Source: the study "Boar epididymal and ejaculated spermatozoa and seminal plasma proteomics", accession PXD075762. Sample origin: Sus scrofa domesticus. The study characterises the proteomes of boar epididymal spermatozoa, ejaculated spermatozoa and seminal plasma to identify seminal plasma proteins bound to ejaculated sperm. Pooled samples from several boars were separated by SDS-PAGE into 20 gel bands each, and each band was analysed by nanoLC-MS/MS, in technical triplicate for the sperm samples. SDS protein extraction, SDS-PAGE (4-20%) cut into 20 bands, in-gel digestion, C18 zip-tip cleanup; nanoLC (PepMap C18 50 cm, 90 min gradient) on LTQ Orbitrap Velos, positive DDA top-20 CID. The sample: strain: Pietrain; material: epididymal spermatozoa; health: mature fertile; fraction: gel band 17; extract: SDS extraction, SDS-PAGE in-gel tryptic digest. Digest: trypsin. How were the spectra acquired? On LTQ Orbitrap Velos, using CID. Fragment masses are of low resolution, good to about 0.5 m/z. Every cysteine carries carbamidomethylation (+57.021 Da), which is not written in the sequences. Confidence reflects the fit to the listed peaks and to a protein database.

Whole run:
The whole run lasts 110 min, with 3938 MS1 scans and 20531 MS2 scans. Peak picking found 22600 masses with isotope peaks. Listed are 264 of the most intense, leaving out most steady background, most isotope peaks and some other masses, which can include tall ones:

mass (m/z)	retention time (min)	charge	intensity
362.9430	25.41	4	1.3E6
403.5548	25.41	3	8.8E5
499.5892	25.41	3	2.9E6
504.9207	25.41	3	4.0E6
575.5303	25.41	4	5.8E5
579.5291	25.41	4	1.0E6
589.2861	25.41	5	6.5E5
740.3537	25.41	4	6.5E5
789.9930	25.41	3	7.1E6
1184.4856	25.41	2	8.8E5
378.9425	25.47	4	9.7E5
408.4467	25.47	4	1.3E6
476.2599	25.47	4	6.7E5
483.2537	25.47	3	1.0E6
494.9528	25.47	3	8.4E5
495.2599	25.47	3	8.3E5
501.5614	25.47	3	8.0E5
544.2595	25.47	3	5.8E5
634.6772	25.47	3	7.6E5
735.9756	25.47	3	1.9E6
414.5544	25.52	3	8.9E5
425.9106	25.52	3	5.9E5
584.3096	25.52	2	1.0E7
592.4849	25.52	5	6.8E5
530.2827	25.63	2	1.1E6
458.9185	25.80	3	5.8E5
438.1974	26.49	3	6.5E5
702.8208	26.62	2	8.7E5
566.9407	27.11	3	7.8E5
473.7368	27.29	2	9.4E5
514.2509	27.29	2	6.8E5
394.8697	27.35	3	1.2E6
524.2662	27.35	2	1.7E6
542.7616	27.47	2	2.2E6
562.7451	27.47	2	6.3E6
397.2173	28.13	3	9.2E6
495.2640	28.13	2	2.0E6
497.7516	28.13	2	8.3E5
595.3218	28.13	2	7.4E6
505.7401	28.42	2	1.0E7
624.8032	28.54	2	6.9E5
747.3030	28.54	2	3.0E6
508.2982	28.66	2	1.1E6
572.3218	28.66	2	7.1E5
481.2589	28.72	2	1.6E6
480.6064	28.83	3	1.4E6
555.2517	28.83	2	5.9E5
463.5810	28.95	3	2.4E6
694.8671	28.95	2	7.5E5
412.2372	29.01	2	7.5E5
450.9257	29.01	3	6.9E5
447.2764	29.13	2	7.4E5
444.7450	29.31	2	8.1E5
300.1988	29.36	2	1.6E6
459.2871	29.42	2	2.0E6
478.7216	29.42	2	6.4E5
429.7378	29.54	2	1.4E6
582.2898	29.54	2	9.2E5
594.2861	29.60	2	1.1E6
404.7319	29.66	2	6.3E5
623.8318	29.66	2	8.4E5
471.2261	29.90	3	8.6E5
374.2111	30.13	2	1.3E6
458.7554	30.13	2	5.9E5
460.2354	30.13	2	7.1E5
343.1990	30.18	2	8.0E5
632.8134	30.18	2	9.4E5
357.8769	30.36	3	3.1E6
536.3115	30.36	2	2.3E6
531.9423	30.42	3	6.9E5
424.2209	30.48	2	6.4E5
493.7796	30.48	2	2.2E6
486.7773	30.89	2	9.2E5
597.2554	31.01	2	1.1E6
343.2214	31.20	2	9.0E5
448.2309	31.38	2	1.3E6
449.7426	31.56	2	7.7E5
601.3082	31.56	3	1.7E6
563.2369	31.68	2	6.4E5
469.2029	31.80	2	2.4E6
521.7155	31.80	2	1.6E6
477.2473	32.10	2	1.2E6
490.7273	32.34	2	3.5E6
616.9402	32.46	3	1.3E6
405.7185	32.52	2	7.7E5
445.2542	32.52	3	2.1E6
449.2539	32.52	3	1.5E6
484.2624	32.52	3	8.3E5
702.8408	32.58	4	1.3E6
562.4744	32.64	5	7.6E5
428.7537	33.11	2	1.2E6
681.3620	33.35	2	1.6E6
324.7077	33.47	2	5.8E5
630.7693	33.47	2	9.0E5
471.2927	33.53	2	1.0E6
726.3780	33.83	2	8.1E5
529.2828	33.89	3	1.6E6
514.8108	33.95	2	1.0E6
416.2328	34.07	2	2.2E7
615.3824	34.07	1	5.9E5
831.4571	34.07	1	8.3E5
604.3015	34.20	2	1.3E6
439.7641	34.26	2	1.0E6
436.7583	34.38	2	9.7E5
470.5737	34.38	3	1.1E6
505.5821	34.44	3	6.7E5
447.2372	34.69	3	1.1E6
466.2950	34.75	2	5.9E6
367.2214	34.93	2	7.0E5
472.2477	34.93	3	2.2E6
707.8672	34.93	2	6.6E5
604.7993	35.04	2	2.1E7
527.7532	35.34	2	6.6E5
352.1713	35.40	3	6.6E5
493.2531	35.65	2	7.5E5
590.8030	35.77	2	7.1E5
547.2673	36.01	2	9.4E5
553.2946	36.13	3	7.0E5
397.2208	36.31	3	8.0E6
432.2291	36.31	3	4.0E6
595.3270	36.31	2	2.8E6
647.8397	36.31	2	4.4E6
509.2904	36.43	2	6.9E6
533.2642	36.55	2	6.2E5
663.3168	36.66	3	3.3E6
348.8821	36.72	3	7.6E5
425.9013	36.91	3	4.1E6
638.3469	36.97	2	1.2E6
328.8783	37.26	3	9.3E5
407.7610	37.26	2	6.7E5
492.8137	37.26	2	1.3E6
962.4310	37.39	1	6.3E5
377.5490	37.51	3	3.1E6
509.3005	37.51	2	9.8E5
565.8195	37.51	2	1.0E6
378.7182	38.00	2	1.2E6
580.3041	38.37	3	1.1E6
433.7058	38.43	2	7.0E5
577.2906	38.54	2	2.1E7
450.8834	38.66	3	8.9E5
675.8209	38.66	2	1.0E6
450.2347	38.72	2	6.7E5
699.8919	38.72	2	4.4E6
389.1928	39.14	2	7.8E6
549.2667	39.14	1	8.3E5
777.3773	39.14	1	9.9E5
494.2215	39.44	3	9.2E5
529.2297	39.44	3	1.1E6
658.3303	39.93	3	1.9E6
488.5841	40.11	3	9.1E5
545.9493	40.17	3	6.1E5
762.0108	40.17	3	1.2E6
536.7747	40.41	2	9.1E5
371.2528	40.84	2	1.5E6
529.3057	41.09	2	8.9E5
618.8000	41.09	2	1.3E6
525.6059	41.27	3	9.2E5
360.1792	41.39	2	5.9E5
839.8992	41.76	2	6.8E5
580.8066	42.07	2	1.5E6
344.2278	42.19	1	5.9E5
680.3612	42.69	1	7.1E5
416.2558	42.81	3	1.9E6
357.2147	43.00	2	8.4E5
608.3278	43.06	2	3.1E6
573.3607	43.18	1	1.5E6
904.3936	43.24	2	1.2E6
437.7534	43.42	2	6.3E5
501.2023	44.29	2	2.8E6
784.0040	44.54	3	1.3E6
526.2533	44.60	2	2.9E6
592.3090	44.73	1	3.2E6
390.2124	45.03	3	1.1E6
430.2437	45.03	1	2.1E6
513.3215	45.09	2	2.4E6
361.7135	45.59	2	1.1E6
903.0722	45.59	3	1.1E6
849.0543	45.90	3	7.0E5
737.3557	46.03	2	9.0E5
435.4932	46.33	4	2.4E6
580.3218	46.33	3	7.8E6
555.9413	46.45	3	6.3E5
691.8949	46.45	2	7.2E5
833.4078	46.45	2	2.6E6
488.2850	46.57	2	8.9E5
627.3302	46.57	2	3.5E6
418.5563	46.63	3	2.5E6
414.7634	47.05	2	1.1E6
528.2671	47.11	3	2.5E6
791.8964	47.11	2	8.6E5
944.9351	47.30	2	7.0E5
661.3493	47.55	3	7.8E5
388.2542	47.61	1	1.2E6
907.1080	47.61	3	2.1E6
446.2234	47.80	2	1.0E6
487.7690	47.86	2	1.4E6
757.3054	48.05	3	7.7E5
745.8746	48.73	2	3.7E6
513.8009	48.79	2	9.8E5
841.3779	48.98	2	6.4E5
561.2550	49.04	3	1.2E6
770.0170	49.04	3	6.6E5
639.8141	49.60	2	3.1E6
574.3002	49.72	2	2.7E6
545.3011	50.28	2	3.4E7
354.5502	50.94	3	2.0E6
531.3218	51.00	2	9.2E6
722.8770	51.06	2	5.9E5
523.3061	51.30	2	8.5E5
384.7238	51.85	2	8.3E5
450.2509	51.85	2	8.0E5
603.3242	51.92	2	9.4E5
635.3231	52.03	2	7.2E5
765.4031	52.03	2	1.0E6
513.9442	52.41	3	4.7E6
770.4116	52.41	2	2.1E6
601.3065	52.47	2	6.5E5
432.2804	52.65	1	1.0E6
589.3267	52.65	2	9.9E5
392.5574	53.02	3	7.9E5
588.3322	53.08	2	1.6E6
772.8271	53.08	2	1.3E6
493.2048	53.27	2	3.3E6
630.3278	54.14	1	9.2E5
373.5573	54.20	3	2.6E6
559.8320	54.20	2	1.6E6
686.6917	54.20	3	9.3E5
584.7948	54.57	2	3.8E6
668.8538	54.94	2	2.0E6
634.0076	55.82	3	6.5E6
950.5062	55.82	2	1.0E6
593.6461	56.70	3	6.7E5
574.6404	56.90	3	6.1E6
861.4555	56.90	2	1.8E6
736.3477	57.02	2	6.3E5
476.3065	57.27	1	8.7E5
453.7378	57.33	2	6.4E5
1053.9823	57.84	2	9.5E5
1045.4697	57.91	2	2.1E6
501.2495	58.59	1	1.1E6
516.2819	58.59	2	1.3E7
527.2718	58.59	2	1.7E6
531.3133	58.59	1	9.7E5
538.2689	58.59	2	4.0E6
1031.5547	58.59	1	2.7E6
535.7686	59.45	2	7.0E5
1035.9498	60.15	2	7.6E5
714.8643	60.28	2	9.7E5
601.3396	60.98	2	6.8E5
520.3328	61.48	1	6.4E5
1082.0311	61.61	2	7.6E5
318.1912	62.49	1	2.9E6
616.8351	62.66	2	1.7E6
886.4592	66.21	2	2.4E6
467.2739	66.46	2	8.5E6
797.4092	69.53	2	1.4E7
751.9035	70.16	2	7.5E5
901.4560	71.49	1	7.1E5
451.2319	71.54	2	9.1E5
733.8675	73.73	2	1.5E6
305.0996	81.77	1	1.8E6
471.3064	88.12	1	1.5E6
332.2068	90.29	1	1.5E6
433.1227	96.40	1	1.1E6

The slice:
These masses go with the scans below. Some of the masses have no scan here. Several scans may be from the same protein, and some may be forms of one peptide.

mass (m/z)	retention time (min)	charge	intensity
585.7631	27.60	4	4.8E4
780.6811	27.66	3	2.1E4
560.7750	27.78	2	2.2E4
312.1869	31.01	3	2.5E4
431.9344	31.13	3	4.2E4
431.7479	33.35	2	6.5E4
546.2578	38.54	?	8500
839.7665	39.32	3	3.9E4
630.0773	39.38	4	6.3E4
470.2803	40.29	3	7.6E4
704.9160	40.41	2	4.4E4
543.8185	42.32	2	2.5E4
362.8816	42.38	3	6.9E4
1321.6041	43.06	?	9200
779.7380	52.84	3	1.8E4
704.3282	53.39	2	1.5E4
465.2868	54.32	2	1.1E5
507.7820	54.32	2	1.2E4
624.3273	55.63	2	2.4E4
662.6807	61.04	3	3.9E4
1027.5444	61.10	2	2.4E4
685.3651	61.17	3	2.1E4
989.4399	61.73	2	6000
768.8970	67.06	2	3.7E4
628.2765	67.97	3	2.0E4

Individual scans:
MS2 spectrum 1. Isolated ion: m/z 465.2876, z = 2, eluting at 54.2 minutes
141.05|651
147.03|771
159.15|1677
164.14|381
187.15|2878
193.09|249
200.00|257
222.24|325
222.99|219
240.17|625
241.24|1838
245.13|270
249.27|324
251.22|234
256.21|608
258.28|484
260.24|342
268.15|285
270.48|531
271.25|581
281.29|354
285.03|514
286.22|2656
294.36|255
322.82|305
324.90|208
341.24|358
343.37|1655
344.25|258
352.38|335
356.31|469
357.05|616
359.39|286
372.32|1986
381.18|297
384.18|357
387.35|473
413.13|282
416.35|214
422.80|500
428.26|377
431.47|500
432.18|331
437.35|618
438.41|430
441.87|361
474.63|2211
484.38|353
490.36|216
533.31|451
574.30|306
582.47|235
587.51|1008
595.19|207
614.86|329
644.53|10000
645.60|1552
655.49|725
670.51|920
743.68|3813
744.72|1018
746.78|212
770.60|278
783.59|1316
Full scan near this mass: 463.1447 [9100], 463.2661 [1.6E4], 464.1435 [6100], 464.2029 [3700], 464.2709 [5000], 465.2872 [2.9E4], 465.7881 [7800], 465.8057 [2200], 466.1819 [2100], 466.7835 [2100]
Explained peaks:
159.15,a2
187.15,b2
258.28,a3
260.24,y2
268.15,b3-H2O
286.22,b3
343.37,b4
372.32,y7^2+
474.63,y4
587.51,y5
644.53,y6
645.60,y6 isotope
670.51,b7
743.68,y7
744.72,y7 isotope
783.59,b8
Possible identities:
- DAVGITLIK (very high)
Protein: Glycerol-3-phosphate dehydrogenase [NAD(+)] (A0A8D0YWL6)

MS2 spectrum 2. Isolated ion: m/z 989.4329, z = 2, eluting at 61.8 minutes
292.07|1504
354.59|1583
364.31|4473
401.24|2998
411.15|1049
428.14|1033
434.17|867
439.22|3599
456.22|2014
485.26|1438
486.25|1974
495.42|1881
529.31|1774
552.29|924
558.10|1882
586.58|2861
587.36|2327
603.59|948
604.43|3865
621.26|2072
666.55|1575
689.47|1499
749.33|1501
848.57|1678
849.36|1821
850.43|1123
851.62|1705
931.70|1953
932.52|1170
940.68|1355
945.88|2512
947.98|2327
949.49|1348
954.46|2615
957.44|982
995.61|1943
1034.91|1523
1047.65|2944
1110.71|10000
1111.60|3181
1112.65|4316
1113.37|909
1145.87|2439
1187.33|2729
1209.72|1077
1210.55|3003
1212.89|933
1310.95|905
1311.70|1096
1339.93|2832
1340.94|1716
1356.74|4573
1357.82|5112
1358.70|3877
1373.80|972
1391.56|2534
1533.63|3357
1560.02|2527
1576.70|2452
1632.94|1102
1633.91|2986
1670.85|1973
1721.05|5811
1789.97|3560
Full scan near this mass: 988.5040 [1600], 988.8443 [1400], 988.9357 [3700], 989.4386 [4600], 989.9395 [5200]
Explained peaks:
401.24,y3
456.22,b4-H2O
529.31,y4
586.58,y5
604.43,b5-NH3
621.26,b5
749.33,y6
848.57,y7
849.36,b7-H2O
851.62,y14-H2O^2+
954.46,a8
995.61,y8
1110.71,y9
1111.60,y9 isotope
1209.72,y10
1210.55,b10-H2O
1356.74,y11
1391.56,b11
1576.70,b13
1632.94,y13
Possible identities:
- QESEFFVDM(ox)VYGQPER isolated at M+1 (high)
Protein: Polycystin family receptor for egg jelly (A0A8D0Z542)

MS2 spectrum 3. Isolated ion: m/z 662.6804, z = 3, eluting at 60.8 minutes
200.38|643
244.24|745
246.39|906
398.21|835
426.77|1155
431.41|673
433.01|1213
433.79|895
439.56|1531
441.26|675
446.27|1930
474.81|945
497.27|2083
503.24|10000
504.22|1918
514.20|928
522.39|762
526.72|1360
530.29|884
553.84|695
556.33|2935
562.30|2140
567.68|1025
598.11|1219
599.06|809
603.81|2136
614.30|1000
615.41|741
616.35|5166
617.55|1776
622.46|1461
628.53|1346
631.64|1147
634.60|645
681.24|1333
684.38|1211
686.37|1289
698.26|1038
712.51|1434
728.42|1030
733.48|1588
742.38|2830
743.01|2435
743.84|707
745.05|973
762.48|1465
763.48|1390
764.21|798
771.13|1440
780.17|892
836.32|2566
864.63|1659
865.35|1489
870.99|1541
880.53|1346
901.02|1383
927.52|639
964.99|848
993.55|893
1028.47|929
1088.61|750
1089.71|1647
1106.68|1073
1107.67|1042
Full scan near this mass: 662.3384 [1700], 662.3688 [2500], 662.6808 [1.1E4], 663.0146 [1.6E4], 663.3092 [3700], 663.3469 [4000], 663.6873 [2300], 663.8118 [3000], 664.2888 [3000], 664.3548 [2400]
Explained peaks:
433.01,y8^2+
446.27,y4
497.27,y9^2+ or b10^2+
503.24,y5
504.22,y5 isotope
553.84,y10^2+
556.33,b6
616.35,y6
617.55,y6 isotope
684.38,b7
733.48,b14-H2O^2+
742.38,b14^2+
763.48,y7
771.13,b15^2+
864.63,y8
870.99,b17^2+
880.53,b9
993.55,y9 or b10
1088.61,y10-H2O
1106.68,y10
Possible identities:
- KPASN(deam)GQPVLETFIGEAAR (high)
- KPASNGQ(deam)PVLETFIGEAAR (very low)
Protein: Actin like 9 (ACTL9, A0A4X1VLN3)

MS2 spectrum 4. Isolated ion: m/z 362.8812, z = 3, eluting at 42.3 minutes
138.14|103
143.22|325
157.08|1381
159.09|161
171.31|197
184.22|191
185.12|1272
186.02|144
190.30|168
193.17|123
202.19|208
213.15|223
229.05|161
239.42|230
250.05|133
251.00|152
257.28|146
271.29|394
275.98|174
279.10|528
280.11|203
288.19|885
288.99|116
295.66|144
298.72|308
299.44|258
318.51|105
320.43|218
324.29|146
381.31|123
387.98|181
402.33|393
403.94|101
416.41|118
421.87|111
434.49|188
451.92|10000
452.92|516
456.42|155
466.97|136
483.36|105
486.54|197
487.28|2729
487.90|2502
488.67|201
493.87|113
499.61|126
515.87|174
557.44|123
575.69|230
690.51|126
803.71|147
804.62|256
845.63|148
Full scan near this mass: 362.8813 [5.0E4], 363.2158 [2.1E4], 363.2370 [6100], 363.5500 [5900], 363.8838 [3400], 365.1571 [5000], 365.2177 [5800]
Explained peaks:
157.08,a2
185.12,b2
288.19,y4^2+
402.33,y6^2+
451.92,y7^2+
487.28,y8^2+
Possible identities:
- LAVLDWNKK (very high)
Protein: Thialysine N-epsilon-acetyltransferase (SAT2, Q7PCJ9)

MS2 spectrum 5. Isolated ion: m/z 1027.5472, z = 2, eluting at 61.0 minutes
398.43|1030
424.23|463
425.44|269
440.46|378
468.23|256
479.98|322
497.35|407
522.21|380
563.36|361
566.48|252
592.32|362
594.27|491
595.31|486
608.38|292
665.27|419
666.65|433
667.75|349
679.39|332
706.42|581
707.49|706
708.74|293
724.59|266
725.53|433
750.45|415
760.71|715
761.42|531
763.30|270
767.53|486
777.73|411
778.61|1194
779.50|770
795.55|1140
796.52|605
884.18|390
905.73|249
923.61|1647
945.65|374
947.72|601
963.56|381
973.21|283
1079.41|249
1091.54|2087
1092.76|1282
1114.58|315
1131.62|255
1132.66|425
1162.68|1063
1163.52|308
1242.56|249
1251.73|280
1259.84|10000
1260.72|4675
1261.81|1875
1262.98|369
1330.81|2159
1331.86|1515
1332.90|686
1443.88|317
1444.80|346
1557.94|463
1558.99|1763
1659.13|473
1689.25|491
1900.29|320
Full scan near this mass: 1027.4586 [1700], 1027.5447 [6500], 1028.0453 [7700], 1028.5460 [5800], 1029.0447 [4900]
Explained peaks:
398.43,b4
497.35,b5
594.27,b6-NH3
706.42,b7-H2O
724.59,b7
725.53,y7
767.53,a8
778.61,b8-NH3
795.55,b8
796.52,b8 isotope
923.61,y9
945.65,b10-H2O
963.56,b10
1091.54,y11
1114.58,b12-NH3
1131.62,b12
1162.68,y12
1163.52,y12 isotope
1259.84,y13
1260.72,y13 isotope
1330.81,y14
1331.86,y14 isotope
1443.88,y15
1444.80,y15 isotope
1557.94,y16
Possible identities:
- GPGWVNLAPAPAPTPTPASPR (very high)
Protein: Septin (SEPT12, A0A8D0VP24)

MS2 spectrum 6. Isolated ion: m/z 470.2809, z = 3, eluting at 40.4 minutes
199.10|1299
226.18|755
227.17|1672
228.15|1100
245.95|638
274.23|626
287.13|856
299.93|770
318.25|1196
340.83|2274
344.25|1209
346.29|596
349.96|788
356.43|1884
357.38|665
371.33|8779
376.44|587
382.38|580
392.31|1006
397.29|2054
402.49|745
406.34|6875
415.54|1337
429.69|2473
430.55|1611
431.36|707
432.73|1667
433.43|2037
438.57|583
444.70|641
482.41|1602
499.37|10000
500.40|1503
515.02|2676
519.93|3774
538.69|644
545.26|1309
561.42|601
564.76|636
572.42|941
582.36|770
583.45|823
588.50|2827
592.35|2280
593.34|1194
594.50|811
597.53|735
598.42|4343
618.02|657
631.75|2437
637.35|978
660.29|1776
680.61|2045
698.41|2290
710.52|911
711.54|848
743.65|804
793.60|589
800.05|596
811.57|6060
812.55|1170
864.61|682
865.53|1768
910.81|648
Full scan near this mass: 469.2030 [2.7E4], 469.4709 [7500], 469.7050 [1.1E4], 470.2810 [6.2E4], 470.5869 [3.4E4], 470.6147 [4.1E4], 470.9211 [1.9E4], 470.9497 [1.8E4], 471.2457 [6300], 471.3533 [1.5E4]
Explained peaks:
274.23,y2
299.93,y5^2+
340.83,b6-H2O^2+
349.96,b6^2+
356.43,y6^2+
371.33,y3
397.29,b7-H2O^2+
406.34,b7^2+
499.37,y4
500.40,y4 isotope
519.93,b9^2+
597.53,b5
598.42,y5
618.02,b11^2+
698.41,b6
793.60,b7-H2O
811.57,b7
Possible identities:
- TRPELTLVQPVR (very high)
Protein: Actin like 9 (ACTL9, A0A4X1VLN3)

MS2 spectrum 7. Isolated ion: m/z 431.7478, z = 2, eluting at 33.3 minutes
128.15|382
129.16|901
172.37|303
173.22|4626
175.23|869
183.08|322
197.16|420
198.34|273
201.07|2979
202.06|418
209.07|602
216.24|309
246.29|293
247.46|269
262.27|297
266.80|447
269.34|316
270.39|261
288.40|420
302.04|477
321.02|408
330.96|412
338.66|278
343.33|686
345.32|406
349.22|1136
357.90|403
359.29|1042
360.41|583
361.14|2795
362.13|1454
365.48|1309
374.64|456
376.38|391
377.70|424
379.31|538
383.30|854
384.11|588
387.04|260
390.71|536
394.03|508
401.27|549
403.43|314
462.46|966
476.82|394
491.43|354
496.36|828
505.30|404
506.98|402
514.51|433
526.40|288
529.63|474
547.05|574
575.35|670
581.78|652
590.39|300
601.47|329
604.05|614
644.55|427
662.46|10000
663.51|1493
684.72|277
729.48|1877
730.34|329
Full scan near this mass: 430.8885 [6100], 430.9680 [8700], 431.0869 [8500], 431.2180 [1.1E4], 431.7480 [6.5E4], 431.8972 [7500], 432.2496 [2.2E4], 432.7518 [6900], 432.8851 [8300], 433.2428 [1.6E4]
Explained peaks:
173.22,a2
183.08,b2-H2O
201.07,b2
262.27,y2
349.22,y3
365.48,b7^2+
383.30,b4-H2O
401.27,b4
462.46,y4
496.36,b5-H2O
575.35,y5
601.47,b6
662.46,y6
663.51,y6 isotope
729.48,b7
730.34,b7 isotope
Possible identities:
- TVSLLSKD (very high)
Protein: Transmembrane protein 190 (TMEM190, A0A8D1UJD2)

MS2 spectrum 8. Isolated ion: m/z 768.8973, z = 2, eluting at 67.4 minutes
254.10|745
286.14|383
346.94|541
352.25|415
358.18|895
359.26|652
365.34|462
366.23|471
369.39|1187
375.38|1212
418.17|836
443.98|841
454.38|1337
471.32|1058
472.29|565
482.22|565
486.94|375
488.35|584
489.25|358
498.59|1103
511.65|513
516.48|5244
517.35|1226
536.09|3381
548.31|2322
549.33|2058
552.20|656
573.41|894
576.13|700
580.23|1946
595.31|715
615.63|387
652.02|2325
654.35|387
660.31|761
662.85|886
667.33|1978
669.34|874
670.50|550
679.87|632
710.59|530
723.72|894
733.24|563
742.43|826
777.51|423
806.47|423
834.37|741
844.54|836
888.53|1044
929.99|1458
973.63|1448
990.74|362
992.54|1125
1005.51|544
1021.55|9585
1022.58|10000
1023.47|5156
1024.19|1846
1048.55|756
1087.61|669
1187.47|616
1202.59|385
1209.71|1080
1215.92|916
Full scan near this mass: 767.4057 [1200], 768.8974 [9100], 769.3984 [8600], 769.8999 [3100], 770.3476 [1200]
Explained peaks: -
Possible identities: unassigned

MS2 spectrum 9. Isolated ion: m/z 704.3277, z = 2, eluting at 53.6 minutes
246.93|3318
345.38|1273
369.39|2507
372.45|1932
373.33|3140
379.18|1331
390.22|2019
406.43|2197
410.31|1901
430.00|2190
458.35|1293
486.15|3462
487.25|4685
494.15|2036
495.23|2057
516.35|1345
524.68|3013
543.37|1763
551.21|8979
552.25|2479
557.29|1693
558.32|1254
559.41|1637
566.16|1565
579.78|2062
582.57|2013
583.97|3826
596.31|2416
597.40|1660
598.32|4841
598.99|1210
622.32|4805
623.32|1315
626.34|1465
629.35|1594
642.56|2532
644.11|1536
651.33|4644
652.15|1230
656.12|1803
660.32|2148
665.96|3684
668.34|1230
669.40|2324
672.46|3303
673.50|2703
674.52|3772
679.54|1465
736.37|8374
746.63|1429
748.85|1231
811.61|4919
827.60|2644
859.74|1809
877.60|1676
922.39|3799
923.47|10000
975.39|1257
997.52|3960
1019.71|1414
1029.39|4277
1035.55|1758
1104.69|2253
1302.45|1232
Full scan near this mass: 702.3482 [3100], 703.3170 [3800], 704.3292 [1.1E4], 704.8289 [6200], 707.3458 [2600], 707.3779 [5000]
Explained peaks:
345.38,a3
373.33,b3
379.18,y3
458.35,a4
486.15,b4
494.15,y4
551.21,y5
552.25,y5 isotope
598.32,y10^2+
622.32,y6
623.32,y6 isotope
672.46,b5
736.37,y7
922.39,y8
1029.39,b9
1035.55,y9
Possible identities:
- VLCIWNAGDGM(ox)R (very high)
Protein: Disintegrin and metalloproteinase domain-containing protein 20-like (LOC100525589, A0A4X1U3R0)

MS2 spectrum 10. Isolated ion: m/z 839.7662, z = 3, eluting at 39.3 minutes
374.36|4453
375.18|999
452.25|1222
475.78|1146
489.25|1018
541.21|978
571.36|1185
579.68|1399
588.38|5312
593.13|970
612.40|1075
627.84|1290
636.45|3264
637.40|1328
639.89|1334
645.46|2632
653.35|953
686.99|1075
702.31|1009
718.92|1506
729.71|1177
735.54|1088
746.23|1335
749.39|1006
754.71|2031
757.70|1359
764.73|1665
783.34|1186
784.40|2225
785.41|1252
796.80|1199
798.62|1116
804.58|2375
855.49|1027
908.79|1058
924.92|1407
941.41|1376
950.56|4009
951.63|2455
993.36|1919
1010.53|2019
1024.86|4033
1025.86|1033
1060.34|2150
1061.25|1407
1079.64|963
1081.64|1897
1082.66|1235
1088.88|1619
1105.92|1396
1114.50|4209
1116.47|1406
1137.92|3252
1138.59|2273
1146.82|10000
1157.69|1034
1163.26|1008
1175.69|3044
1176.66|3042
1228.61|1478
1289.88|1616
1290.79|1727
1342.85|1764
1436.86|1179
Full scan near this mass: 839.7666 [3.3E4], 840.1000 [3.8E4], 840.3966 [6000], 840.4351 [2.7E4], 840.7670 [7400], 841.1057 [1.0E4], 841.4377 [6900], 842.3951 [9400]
Explained peaks:
374.36,y3
375.18,y3 isotope
489.25,y4
588.38,y10^2+
636.45,y5
637.40,y5 isotope
645.46,y11^2+
718.92,y12^2+
735.54,y6
754.71,y13^2+
764.73,y21^3+
784.40,b15^2+
924.92,y16^2+
941.41,b18^2+
950.56,y8
951.63,y8 isotope
1010.53,b10
1024.86,y18^2+
1060.34,y19^2+
1081.64,b11
1082.66,b11 isotope
1157.69,y10-H2O
1163.26,b22-H2O^2+
1175.69,y10
1289.88,y11
1342.85,b13
1436.86,y12
Possible identities:
- LIGDAAKNQVAM(ox)NPQNTVFDAKR (very high)
Protein: Heat shock 70 kDa protein 1-like (HSPA1L, A5A8V7)

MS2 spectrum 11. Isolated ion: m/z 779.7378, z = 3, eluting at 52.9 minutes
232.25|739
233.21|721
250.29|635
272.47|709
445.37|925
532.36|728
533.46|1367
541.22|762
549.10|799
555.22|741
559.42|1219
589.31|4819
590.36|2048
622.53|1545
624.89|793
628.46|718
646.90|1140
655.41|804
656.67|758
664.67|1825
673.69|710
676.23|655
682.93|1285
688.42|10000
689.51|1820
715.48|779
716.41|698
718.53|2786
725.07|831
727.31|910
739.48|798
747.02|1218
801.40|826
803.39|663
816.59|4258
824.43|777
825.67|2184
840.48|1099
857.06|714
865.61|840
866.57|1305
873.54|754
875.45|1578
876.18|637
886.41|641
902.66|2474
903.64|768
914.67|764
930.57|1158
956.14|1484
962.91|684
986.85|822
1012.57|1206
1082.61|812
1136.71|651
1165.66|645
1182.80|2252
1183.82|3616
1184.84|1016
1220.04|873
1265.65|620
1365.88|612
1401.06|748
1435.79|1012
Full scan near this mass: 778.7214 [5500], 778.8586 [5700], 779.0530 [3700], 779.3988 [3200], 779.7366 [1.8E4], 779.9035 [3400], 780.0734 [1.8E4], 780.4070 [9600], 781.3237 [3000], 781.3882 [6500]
Explained peaks:
532.36,y4
589.31,y5
590.36,y5 isotope
682.93,b13^2+
688.42,y6
689.51,y6 isotope
718.53,b14^2+
747.02,y21^3+
801.40,y7
803.39,b8
816.59,b16-H2O^2+
825.67,b16^2+
875.45,b17^2+
902.66,y8
1265.65,b12
1435.79,b14
Possible identities:
- VGFSGQARPTYTVATIVGCQPK (high)
Protein: Actin like 9 (ACTL9, A0A4X1VLN3)

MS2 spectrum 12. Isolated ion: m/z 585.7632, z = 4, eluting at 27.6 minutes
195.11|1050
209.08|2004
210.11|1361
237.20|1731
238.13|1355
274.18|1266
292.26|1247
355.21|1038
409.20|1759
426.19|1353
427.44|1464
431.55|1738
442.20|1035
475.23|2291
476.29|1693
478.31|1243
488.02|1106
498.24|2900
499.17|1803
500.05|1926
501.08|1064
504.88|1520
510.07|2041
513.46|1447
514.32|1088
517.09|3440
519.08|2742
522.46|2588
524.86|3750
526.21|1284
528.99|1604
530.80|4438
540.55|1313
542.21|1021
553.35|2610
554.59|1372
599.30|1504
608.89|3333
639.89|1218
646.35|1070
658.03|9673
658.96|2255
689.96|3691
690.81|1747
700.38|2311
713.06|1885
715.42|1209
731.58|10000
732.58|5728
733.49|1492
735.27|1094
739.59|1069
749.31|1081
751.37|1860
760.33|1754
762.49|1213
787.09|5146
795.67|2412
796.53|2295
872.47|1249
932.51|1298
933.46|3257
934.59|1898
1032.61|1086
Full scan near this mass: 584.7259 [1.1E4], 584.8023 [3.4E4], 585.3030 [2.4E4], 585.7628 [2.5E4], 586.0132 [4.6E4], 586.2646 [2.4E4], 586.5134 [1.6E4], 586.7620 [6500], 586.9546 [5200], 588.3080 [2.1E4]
Explained peaks:
274.18,b3
498.24,y3
517.09,b5
522.46,y8^2+
530.80,y13^3+
542.21,b10^2+
599.30,y4
608.89,y15^3+
658.03,y11^2+
689.96,y17^3+
700.38,y5
731.58,y12^2+
751.37,b7
795.67,y13^2+
Possible identities:
- SGENEAYQM(ox)GDVSQKTTWHR (very high)
Protein: Single-stranded DNA-binding protein, mitochondrial (SSBP1, A0A8D0RKF5)

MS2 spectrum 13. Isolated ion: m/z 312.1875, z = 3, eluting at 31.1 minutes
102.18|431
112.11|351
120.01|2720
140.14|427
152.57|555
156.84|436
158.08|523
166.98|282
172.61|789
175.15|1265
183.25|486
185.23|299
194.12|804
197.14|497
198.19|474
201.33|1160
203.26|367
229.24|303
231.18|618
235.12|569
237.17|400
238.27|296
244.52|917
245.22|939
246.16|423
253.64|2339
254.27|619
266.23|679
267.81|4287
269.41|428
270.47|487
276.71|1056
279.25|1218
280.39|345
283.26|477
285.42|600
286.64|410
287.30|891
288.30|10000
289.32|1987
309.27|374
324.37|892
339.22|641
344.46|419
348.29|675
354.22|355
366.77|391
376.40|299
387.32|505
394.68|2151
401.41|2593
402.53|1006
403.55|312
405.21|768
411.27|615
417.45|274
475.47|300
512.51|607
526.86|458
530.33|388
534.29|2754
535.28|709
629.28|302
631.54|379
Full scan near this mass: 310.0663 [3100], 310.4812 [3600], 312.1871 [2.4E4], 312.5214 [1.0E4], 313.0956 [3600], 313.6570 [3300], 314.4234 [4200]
Explained peaks:
175.15,y1
201.33,y3^2+
267.81,b4^2+
288.30,y2
324.37,b5^2+
394.68,y6^2+
401.41,y3
405.21,b3
530.33,y4
534.29,b4
535.28,b4 isotope
Possible identities:
- FRTELLR (very high)
Protein: Actin like 9 (ACTL9, A0A4X1VLN3)

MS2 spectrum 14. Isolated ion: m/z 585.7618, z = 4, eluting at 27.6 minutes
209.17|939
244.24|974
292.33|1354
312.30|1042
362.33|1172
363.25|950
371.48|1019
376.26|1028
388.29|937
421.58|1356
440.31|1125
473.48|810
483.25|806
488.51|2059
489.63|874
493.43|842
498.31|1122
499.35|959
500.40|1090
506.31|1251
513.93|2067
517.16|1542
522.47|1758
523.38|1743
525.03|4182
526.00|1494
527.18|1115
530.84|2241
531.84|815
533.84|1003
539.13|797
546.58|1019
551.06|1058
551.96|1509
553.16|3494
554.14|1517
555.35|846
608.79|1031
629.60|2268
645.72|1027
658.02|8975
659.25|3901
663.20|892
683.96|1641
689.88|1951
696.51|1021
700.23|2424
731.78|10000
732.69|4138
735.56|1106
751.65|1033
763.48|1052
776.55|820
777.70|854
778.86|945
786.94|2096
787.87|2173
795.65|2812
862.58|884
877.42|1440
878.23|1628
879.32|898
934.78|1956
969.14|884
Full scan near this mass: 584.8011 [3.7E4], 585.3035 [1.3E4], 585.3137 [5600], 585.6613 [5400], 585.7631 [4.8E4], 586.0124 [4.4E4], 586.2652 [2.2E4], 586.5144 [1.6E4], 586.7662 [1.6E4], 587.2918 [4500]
Same precursor as scan 12 and at about the same time. Recurring here: that scan's b5, y3, y5, y11^2+, y12^2+ and y13^2+.
Explained peaks:
312.30,y2
388.29,b4
498.31,y3
517.16,b5
629.60,y10^2+
658.02,y11^2+
700.23,y5
731.78,y12^2+
795.65,y13^2+
Possible identities:
- SGENEAYQM(ox)GDVSQKTTWHR (very high)
Protein: Single-stranded DNA-binding protein, mitochondrial (SSBP1, A0A8D0RKF5)

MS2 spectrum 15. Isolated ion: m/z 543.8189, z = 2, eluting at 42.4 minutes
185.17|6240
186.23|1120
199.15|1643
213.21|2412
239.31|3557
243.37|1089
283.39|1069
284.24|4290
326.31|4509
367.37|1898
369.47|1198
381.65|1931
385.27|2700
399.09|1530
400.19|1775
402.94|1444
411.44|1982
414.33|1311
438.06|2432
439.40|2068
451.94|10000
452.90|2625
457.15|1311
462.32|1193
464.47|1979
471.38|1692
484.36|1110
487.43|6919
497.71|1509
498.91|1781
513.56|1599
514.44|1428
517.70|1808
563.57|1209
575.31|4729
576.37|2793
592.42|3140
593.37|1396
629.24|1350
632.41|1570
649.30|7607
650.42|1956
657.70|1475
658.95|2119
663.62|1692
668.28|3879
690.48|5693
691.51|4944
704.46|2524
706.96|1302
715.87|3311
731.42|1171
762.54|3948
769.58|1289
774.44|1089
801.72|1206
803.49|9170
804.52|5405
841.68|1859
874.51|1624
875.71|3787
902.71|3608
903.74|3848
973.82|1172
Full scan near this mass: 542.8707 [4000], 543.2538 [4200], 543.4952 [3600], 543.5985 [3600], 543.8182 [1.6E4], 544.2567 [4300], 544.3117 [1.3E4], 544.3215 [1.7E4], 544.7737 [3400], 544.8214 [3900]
Same neutral mass as scan 4, in a different charge state and at about the same time. Shared peaks include scan 4's b2, y7^2+ and y8^2+.
Explained peaks:
185.17,b2
284.24,b3
451.94,y7^2+
484.36,a5
487.43,y8^2+
575.31,y4
690.48,y5
803.49,y6
804.52,y6 isotope
902.71,y7
Possible identities:
- LAVLDWNKK (very high)
Protein: Thialysine N-epsilon-acetyltransferase (SAT2, Q7PCJ9)

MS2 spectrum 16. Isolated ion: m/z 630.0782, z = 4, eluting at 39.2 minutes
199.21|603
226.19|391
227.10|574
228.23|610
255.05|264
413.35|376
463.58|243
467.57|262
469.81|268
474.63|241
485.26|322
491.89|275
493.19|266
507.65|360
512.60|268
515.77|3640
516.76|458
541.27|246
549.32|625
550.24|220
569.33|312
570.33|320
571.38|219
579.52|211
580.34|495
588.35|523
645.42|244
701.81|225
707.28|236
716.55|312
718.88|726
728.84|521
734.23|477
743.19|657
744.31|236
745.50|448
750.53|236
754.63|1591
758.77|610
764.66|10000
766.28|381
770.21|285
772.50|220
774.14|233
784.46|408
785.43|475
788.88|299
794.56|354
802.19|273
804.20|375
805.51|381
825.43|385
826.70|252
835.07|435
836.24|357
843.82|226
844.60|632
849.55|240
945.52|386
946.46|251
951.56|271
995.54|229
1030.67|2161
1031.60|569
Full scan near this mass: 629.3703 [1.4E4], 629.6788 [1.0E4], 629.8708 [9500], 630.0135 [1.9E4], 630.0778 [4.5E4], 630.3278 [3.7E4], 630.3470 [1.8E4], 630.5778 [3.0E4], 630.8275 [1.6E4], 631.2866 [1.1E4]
The same neutral mass as scan 10, in a different charge state and at about the same time. Recurring here: that scan's y11^2+, y12^2+, y13^2+ and y21^3+.
Explained peaks:
199.21,a2
227.10,b2
645.42,y11^2+
718.88,y12^2+
754.63,y13^2+
764.66,y21^3+
Possible identities:
- LIGDAAKNQVAM(ox)NPQNTVFDAKR (very high)
Protein: Heat shock 70 kDa protein 1-like (HSPA1L, A5A8V7)

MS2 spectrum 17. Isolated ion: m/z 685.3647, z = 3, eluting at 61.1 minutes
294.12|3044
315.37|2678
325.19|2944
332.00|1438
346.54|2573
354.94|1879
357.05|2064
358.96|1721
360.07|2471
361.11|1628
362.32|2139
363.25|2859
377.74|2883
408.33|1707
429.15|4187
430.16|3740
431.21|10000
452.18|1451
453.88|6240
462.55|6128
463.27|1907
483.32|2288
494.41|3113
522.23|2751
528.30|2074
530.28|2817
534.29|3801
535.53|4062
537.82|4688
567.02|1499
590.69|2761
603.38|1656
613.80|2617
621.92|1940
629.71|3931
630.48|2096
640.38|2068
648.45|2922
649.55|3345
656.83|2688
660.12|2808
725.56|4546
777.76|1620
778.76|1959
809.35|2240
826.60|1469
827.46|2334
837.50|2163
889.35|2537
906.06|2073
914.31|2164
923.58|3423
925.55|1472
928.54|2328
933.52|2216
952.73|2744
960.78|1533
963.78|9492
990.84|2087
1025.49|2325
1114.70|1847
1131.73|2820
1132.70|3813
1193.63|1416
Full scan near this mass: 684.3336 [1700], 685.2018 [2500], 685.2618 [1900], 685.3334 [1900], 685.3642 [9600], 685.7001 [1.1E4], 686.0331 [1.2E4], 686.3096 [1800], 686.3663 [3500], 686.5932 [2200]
The same neutral mass as scan 5, at another charge and at about the same time. Recurring here: scan 5's b10, b12, y7 and y9.
Explained peaks:
462.55,y9^2+
725.56,y7
826.60,y8
923.58,y9
963.78,b10
1131.73,b12
Possible identities:
- GPGWVNLAPAPAPTPTPASPR (high)
Protein: Septin (SEPT12, A0A8D0VP24)

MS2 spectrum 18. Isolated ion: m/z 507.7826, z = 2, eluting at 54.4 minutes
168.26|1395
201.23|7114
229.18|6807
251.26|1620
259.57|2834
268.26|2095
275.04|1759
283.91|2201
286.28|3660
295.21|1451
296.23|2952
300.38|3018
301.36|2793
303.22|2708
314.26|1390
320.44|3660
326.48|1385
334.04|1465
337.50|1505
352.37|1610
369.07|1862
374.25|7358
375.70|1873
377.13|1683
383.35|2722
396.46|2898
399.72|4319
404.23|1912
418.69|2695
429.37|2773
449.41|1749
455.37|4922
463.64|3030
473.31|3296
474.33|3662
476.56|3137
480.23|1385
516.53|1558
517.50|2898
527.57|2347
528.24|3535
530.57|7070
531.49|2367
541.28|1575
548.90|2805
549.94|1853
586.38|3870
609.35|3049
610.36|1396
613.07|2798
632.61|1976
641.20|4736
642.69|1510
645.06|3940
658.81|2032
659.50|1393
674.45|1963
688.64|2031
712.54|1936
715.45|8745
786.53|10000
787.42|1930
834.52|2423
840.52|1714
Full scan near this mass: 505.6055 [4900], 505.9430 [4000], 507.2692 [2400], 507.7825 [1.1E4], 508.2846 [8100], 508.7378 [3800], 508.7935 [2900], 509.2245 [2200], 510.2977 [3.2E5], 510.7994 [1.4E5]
Explained peaks:
201.23,a2
229.18,b2
303.22,y2
374.25,y3
429.37,b4
528.24,b5
586.38,y5
712.54,b7
715.45,y6
786.53,y7
787.42,y7 isotope
840.52,b8
Possible identities:
- DIAEVLAQR (very high)
Protein: Spermatogenesis associated 17 (SPATA17, A0A8D0ZZX0)

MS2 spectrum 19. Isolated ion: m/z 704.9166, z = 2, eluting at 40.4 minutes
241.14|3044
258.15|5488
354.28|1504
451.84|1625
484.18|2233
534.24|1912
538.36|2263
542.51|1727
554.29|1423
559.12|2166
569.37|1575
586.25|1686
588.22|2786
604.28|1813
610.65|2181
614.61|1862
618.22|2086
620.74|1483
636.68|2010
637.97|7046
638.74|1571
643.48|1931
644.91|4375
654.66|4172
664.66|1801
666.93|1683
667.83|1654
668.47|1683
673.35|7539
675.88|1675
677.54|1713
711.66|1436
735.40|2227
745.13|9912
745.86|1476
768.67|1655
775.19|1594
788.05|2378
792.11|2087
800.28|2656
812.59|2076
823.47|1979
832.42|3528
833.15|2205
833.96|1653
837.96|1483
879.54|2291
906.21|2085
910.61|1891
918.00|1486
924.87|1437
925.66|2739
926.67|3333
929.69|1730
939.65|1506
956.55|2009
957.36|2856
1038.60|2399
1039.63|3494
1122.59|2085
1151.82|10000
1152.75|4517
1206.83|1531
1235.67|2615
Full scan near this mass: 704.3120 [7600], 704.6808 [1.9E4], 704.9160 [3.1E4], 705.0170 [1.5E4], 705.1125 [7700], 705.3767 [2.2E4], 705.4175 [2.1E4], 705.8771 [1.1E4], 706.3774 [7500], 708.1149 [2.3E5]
Explained peaks:
241.14,b2-NH3
258.15,b2
354.28,y3-NH3
484.18,b4
569.37,a5
654.66,y11^2+
711.66,y6
812.59,y7
910.61,b8
925.66,y8
1038.60,b9
1151.82,y10
1152.75,y10 isotope
Possible identities:
- TRPELTLVQPVR (very high)
Protein: Actin like 9 (ACTL9, A0A4X1VLN3)

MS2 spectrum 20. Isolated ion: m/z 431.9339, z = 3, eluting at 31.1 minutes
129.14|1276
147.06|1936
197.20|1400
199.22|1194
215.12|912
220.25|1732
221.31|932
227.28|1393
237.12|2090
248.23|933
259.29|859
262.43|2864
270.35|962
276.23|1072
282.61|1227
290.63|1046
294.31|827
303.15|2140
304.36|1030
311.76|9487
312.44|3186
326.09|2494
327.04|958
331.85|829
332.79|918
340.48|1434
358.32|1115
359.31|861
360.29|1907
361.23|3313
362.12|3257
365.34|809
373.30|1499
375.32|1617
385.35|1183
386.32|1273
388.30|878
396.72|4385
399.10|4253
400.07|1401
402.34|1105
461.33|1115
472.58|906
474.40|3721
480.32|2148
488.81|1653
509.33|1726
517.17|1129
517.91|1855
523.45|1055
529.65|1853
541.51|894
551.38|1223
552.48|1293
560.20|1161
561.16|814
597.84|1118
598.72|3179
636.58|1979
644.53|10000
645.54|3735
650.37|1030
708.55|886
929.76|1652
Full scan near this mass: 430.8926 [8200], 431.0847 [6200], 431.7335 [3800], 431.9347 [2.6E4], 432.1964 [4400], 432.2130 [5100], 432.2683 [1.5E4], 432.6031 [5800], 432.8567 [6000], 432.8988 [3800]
Against scan 1, the neutral mass is about 364.22 Da heavier. Shared peaks include scan 1's y4 and y6. Moved by the same mass: that scan's b2 to 551.38 (b5 here), b3 to 650.37 (b6 here).
Explained peaks:
129.14,y1-H2O
147.06,y1
237.12,b2
276.23,b5^2+
326.09,b6^2+
365.34,b3
373.30,y3
399.10,y11^3+ or y8-H2O^2+
461.33,b9^2+
474.40,y4
480.32,b4
517.91,b10^2+
529.65,y10^2+
551.38,b5
597.84,y11^2+
644.53,y6
645.54,y6 isotope
650.37,b6
929.76,y9
Possible identities:
- VHKDAVGITLIK (very high)
Protein: Glycerol-3-phosphate dehydrogenase [NAD(+)] (A0A8D0YWL6)

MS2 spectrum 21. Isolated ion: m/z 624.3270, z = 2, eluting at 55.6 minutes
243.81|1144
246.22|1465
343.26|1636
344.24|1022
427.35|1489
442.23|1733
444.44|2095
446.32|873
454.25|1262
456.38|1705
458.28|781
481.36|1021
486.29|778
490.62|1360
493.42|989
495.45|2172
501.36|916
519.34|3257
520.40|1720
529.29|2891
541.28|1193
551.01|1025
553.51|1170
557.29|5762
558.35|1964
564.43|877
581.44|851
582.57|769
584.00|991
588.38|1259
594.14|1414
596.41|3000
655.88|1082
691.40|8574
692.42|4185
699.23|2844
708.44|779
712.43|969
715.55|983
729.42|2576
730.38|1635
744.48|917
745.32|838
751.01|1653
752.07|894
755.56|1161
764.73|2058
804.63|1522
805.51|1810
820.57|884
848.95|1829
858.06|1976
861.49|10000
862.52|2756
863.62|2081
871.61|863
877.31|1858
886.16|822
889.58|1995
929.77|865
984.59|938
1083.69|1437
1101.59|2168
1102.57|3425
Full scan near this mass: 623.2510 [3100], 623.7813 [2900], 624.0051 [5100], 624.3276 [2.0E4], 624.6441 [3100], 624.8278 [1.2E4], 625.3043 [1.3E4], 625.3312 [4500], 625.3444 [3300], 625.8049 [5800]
Explained peaks:
246.22,y2
486.29,y9-H2O^2+
495.45,y9^2+
501.36,y4-H2O
519.34,y4
557.29,b5
558.35,b5 isotope
596.41,b6-H2O
691.40,y6
692.42,y6 isotope
712.43,b7-NH3
729.42,b7
861.49,y8
862.52,y8 isotope
889.58,b8
984.59,b9-H2O
1101.59,b10
Possible identities:
- (pyro)-QFKGLGDCIVK (very high)
Protein: ADP/ATP translocase (SLC25A31, F1RRA6)

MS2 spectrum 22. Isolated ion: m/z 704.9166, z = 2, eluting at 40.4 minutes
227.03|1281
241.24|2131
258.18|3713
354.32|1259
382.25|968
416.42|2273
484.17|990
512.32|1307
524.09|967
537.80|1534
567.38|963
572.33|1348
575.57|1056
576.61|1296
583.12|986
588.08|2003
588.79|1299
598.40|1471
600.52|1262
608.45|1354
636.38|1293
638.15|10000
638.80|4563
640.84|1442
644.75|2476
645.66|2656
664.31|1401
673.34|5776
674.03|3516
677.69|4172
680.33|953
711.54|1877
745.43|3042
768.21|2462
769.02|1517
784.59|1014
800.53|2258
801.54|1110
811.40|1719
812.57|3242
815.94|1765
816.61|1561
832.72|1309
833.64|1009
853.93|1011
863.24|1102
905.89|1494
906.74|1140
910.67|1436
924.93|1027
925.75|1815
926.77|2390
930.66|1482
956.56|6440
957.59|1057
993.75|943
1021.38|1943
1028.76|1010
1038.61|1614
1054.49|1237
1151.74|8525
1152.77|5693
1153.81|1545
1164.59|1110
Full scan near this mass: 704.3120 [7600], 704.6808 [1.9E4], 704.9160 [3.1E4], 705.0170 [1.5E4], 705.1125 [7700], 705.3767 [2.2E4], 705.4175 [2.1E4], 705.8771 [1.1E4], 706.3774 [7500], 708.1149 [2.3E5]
The same precursor as scan 19 and at about the same time. Shared peaks include that scan's b2, b4, b8, b9, y6, y7, y8 and y10.
Explained peaks:
241.24,b2-NH3
258.18,b2
484.17,b4
576.61,y10^2+
598.40,y5
680.33,b6-H2O
711.54,y6
811.40,b7
812.57,y7
910.67,b8
925.75,y8
1038.61,b9
1151.74,y10
1152.77,y10 isotope
Possible identities:
- TRPELTLVQPVR (very high)
Protein: Actin like 9 (ACTL9, A0A4X1VLN3)

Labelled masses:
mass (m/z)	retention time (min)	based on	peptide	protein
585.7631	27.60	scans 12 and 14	SGENEAYQM(ox)GDVSQKTTWHR	SSBP1
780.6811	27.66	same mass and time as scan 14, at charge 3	SGENEAYQM(ox)GDVSQKTTWHR	SSBP1
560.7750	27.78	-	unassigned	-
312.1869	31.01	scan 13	FRTELLR	ACTL9
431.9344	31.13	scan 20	VHKDAVGITLIK	Glycerol-3-phosphate dehydrogenase [NAD(+)] (A0A8D0YWL6)
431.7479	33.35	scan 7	TVSLLSKD	TMEM190
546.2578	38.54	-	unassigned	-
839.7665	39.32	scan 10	LIGDAAKNQVAM(ox)NPQNTVFDAKR	HSPA1L
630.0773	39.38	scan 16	LIGDAAKNQVAM(ox)NPQNTVFDAKR	HSPA1L
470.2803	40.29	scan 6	TRPELTLVQPVR	ACTL9
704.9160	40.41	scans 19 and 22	TRPELTLVQPVR	ACTL9
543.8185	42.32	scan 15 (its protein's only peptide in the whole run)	LAVLDWNKK	SAT2 (rests on one peptide)
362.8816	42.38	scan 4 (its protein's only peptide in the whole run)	LAVLDWNKK	SAT2 (rests on one peptide)
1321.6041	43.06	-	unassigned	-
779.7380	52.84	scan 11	VGFSGQARPTYTVATIVGCQPK	ACTL9
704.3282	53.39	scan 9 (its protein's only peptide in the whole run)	VLCIWNAGDGM(ox)R	Disintegrin and metalloproteinase domain-containing protein 20-like (A0A4X1U3R0) (rests on one peptide)
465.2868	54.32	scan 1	DAVGITLIK	Glycerol-3-phosphate dehydrogenase [NAD(+)] (A0A8D0YWL6)
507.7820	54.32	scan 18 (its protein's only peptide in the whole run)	DIAEVLAQR	SPATA17 (rests on one peptide)
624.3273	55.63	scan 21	(pyro)-QFKGLGDCIVK	SLC25A31
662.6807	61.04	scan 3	KPASN(deam)GQPVLETFIGEAAR (site uncertain)	ACTL9
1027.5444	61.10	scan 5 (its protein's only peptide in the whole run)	GPGWVNLAPAPAPTPTPASPR	SEPT12 (rests on one peptide)
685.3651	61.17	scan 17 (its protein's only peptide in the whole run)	GPGWVNLAPAPAPTPTPASPR	SEPT12 (rests on one peptide)
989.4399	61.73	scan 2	QESEFFVDM(ox)VYGQPER isolated at M+1	Polycystin family receptor for egg jelly (A0A8D0Z542)
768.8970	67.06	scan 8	unassigned	-
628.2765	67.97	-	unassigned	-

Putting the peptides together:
- Scans 1 and 20: 2 peptides of Glycerol-3-phosphate dehydrogenase [NAD(+)] (A0A8D0YWL6). These scans cover residues 107-118 of its 347 residues.
- Scans 3, 6, 11, 13, 19 and 22: 4 peptides of Actin like 9 (ACTL9, A0A4X1VLN3). These scans cover residues 63-115 and 354-360 of its 416 residues.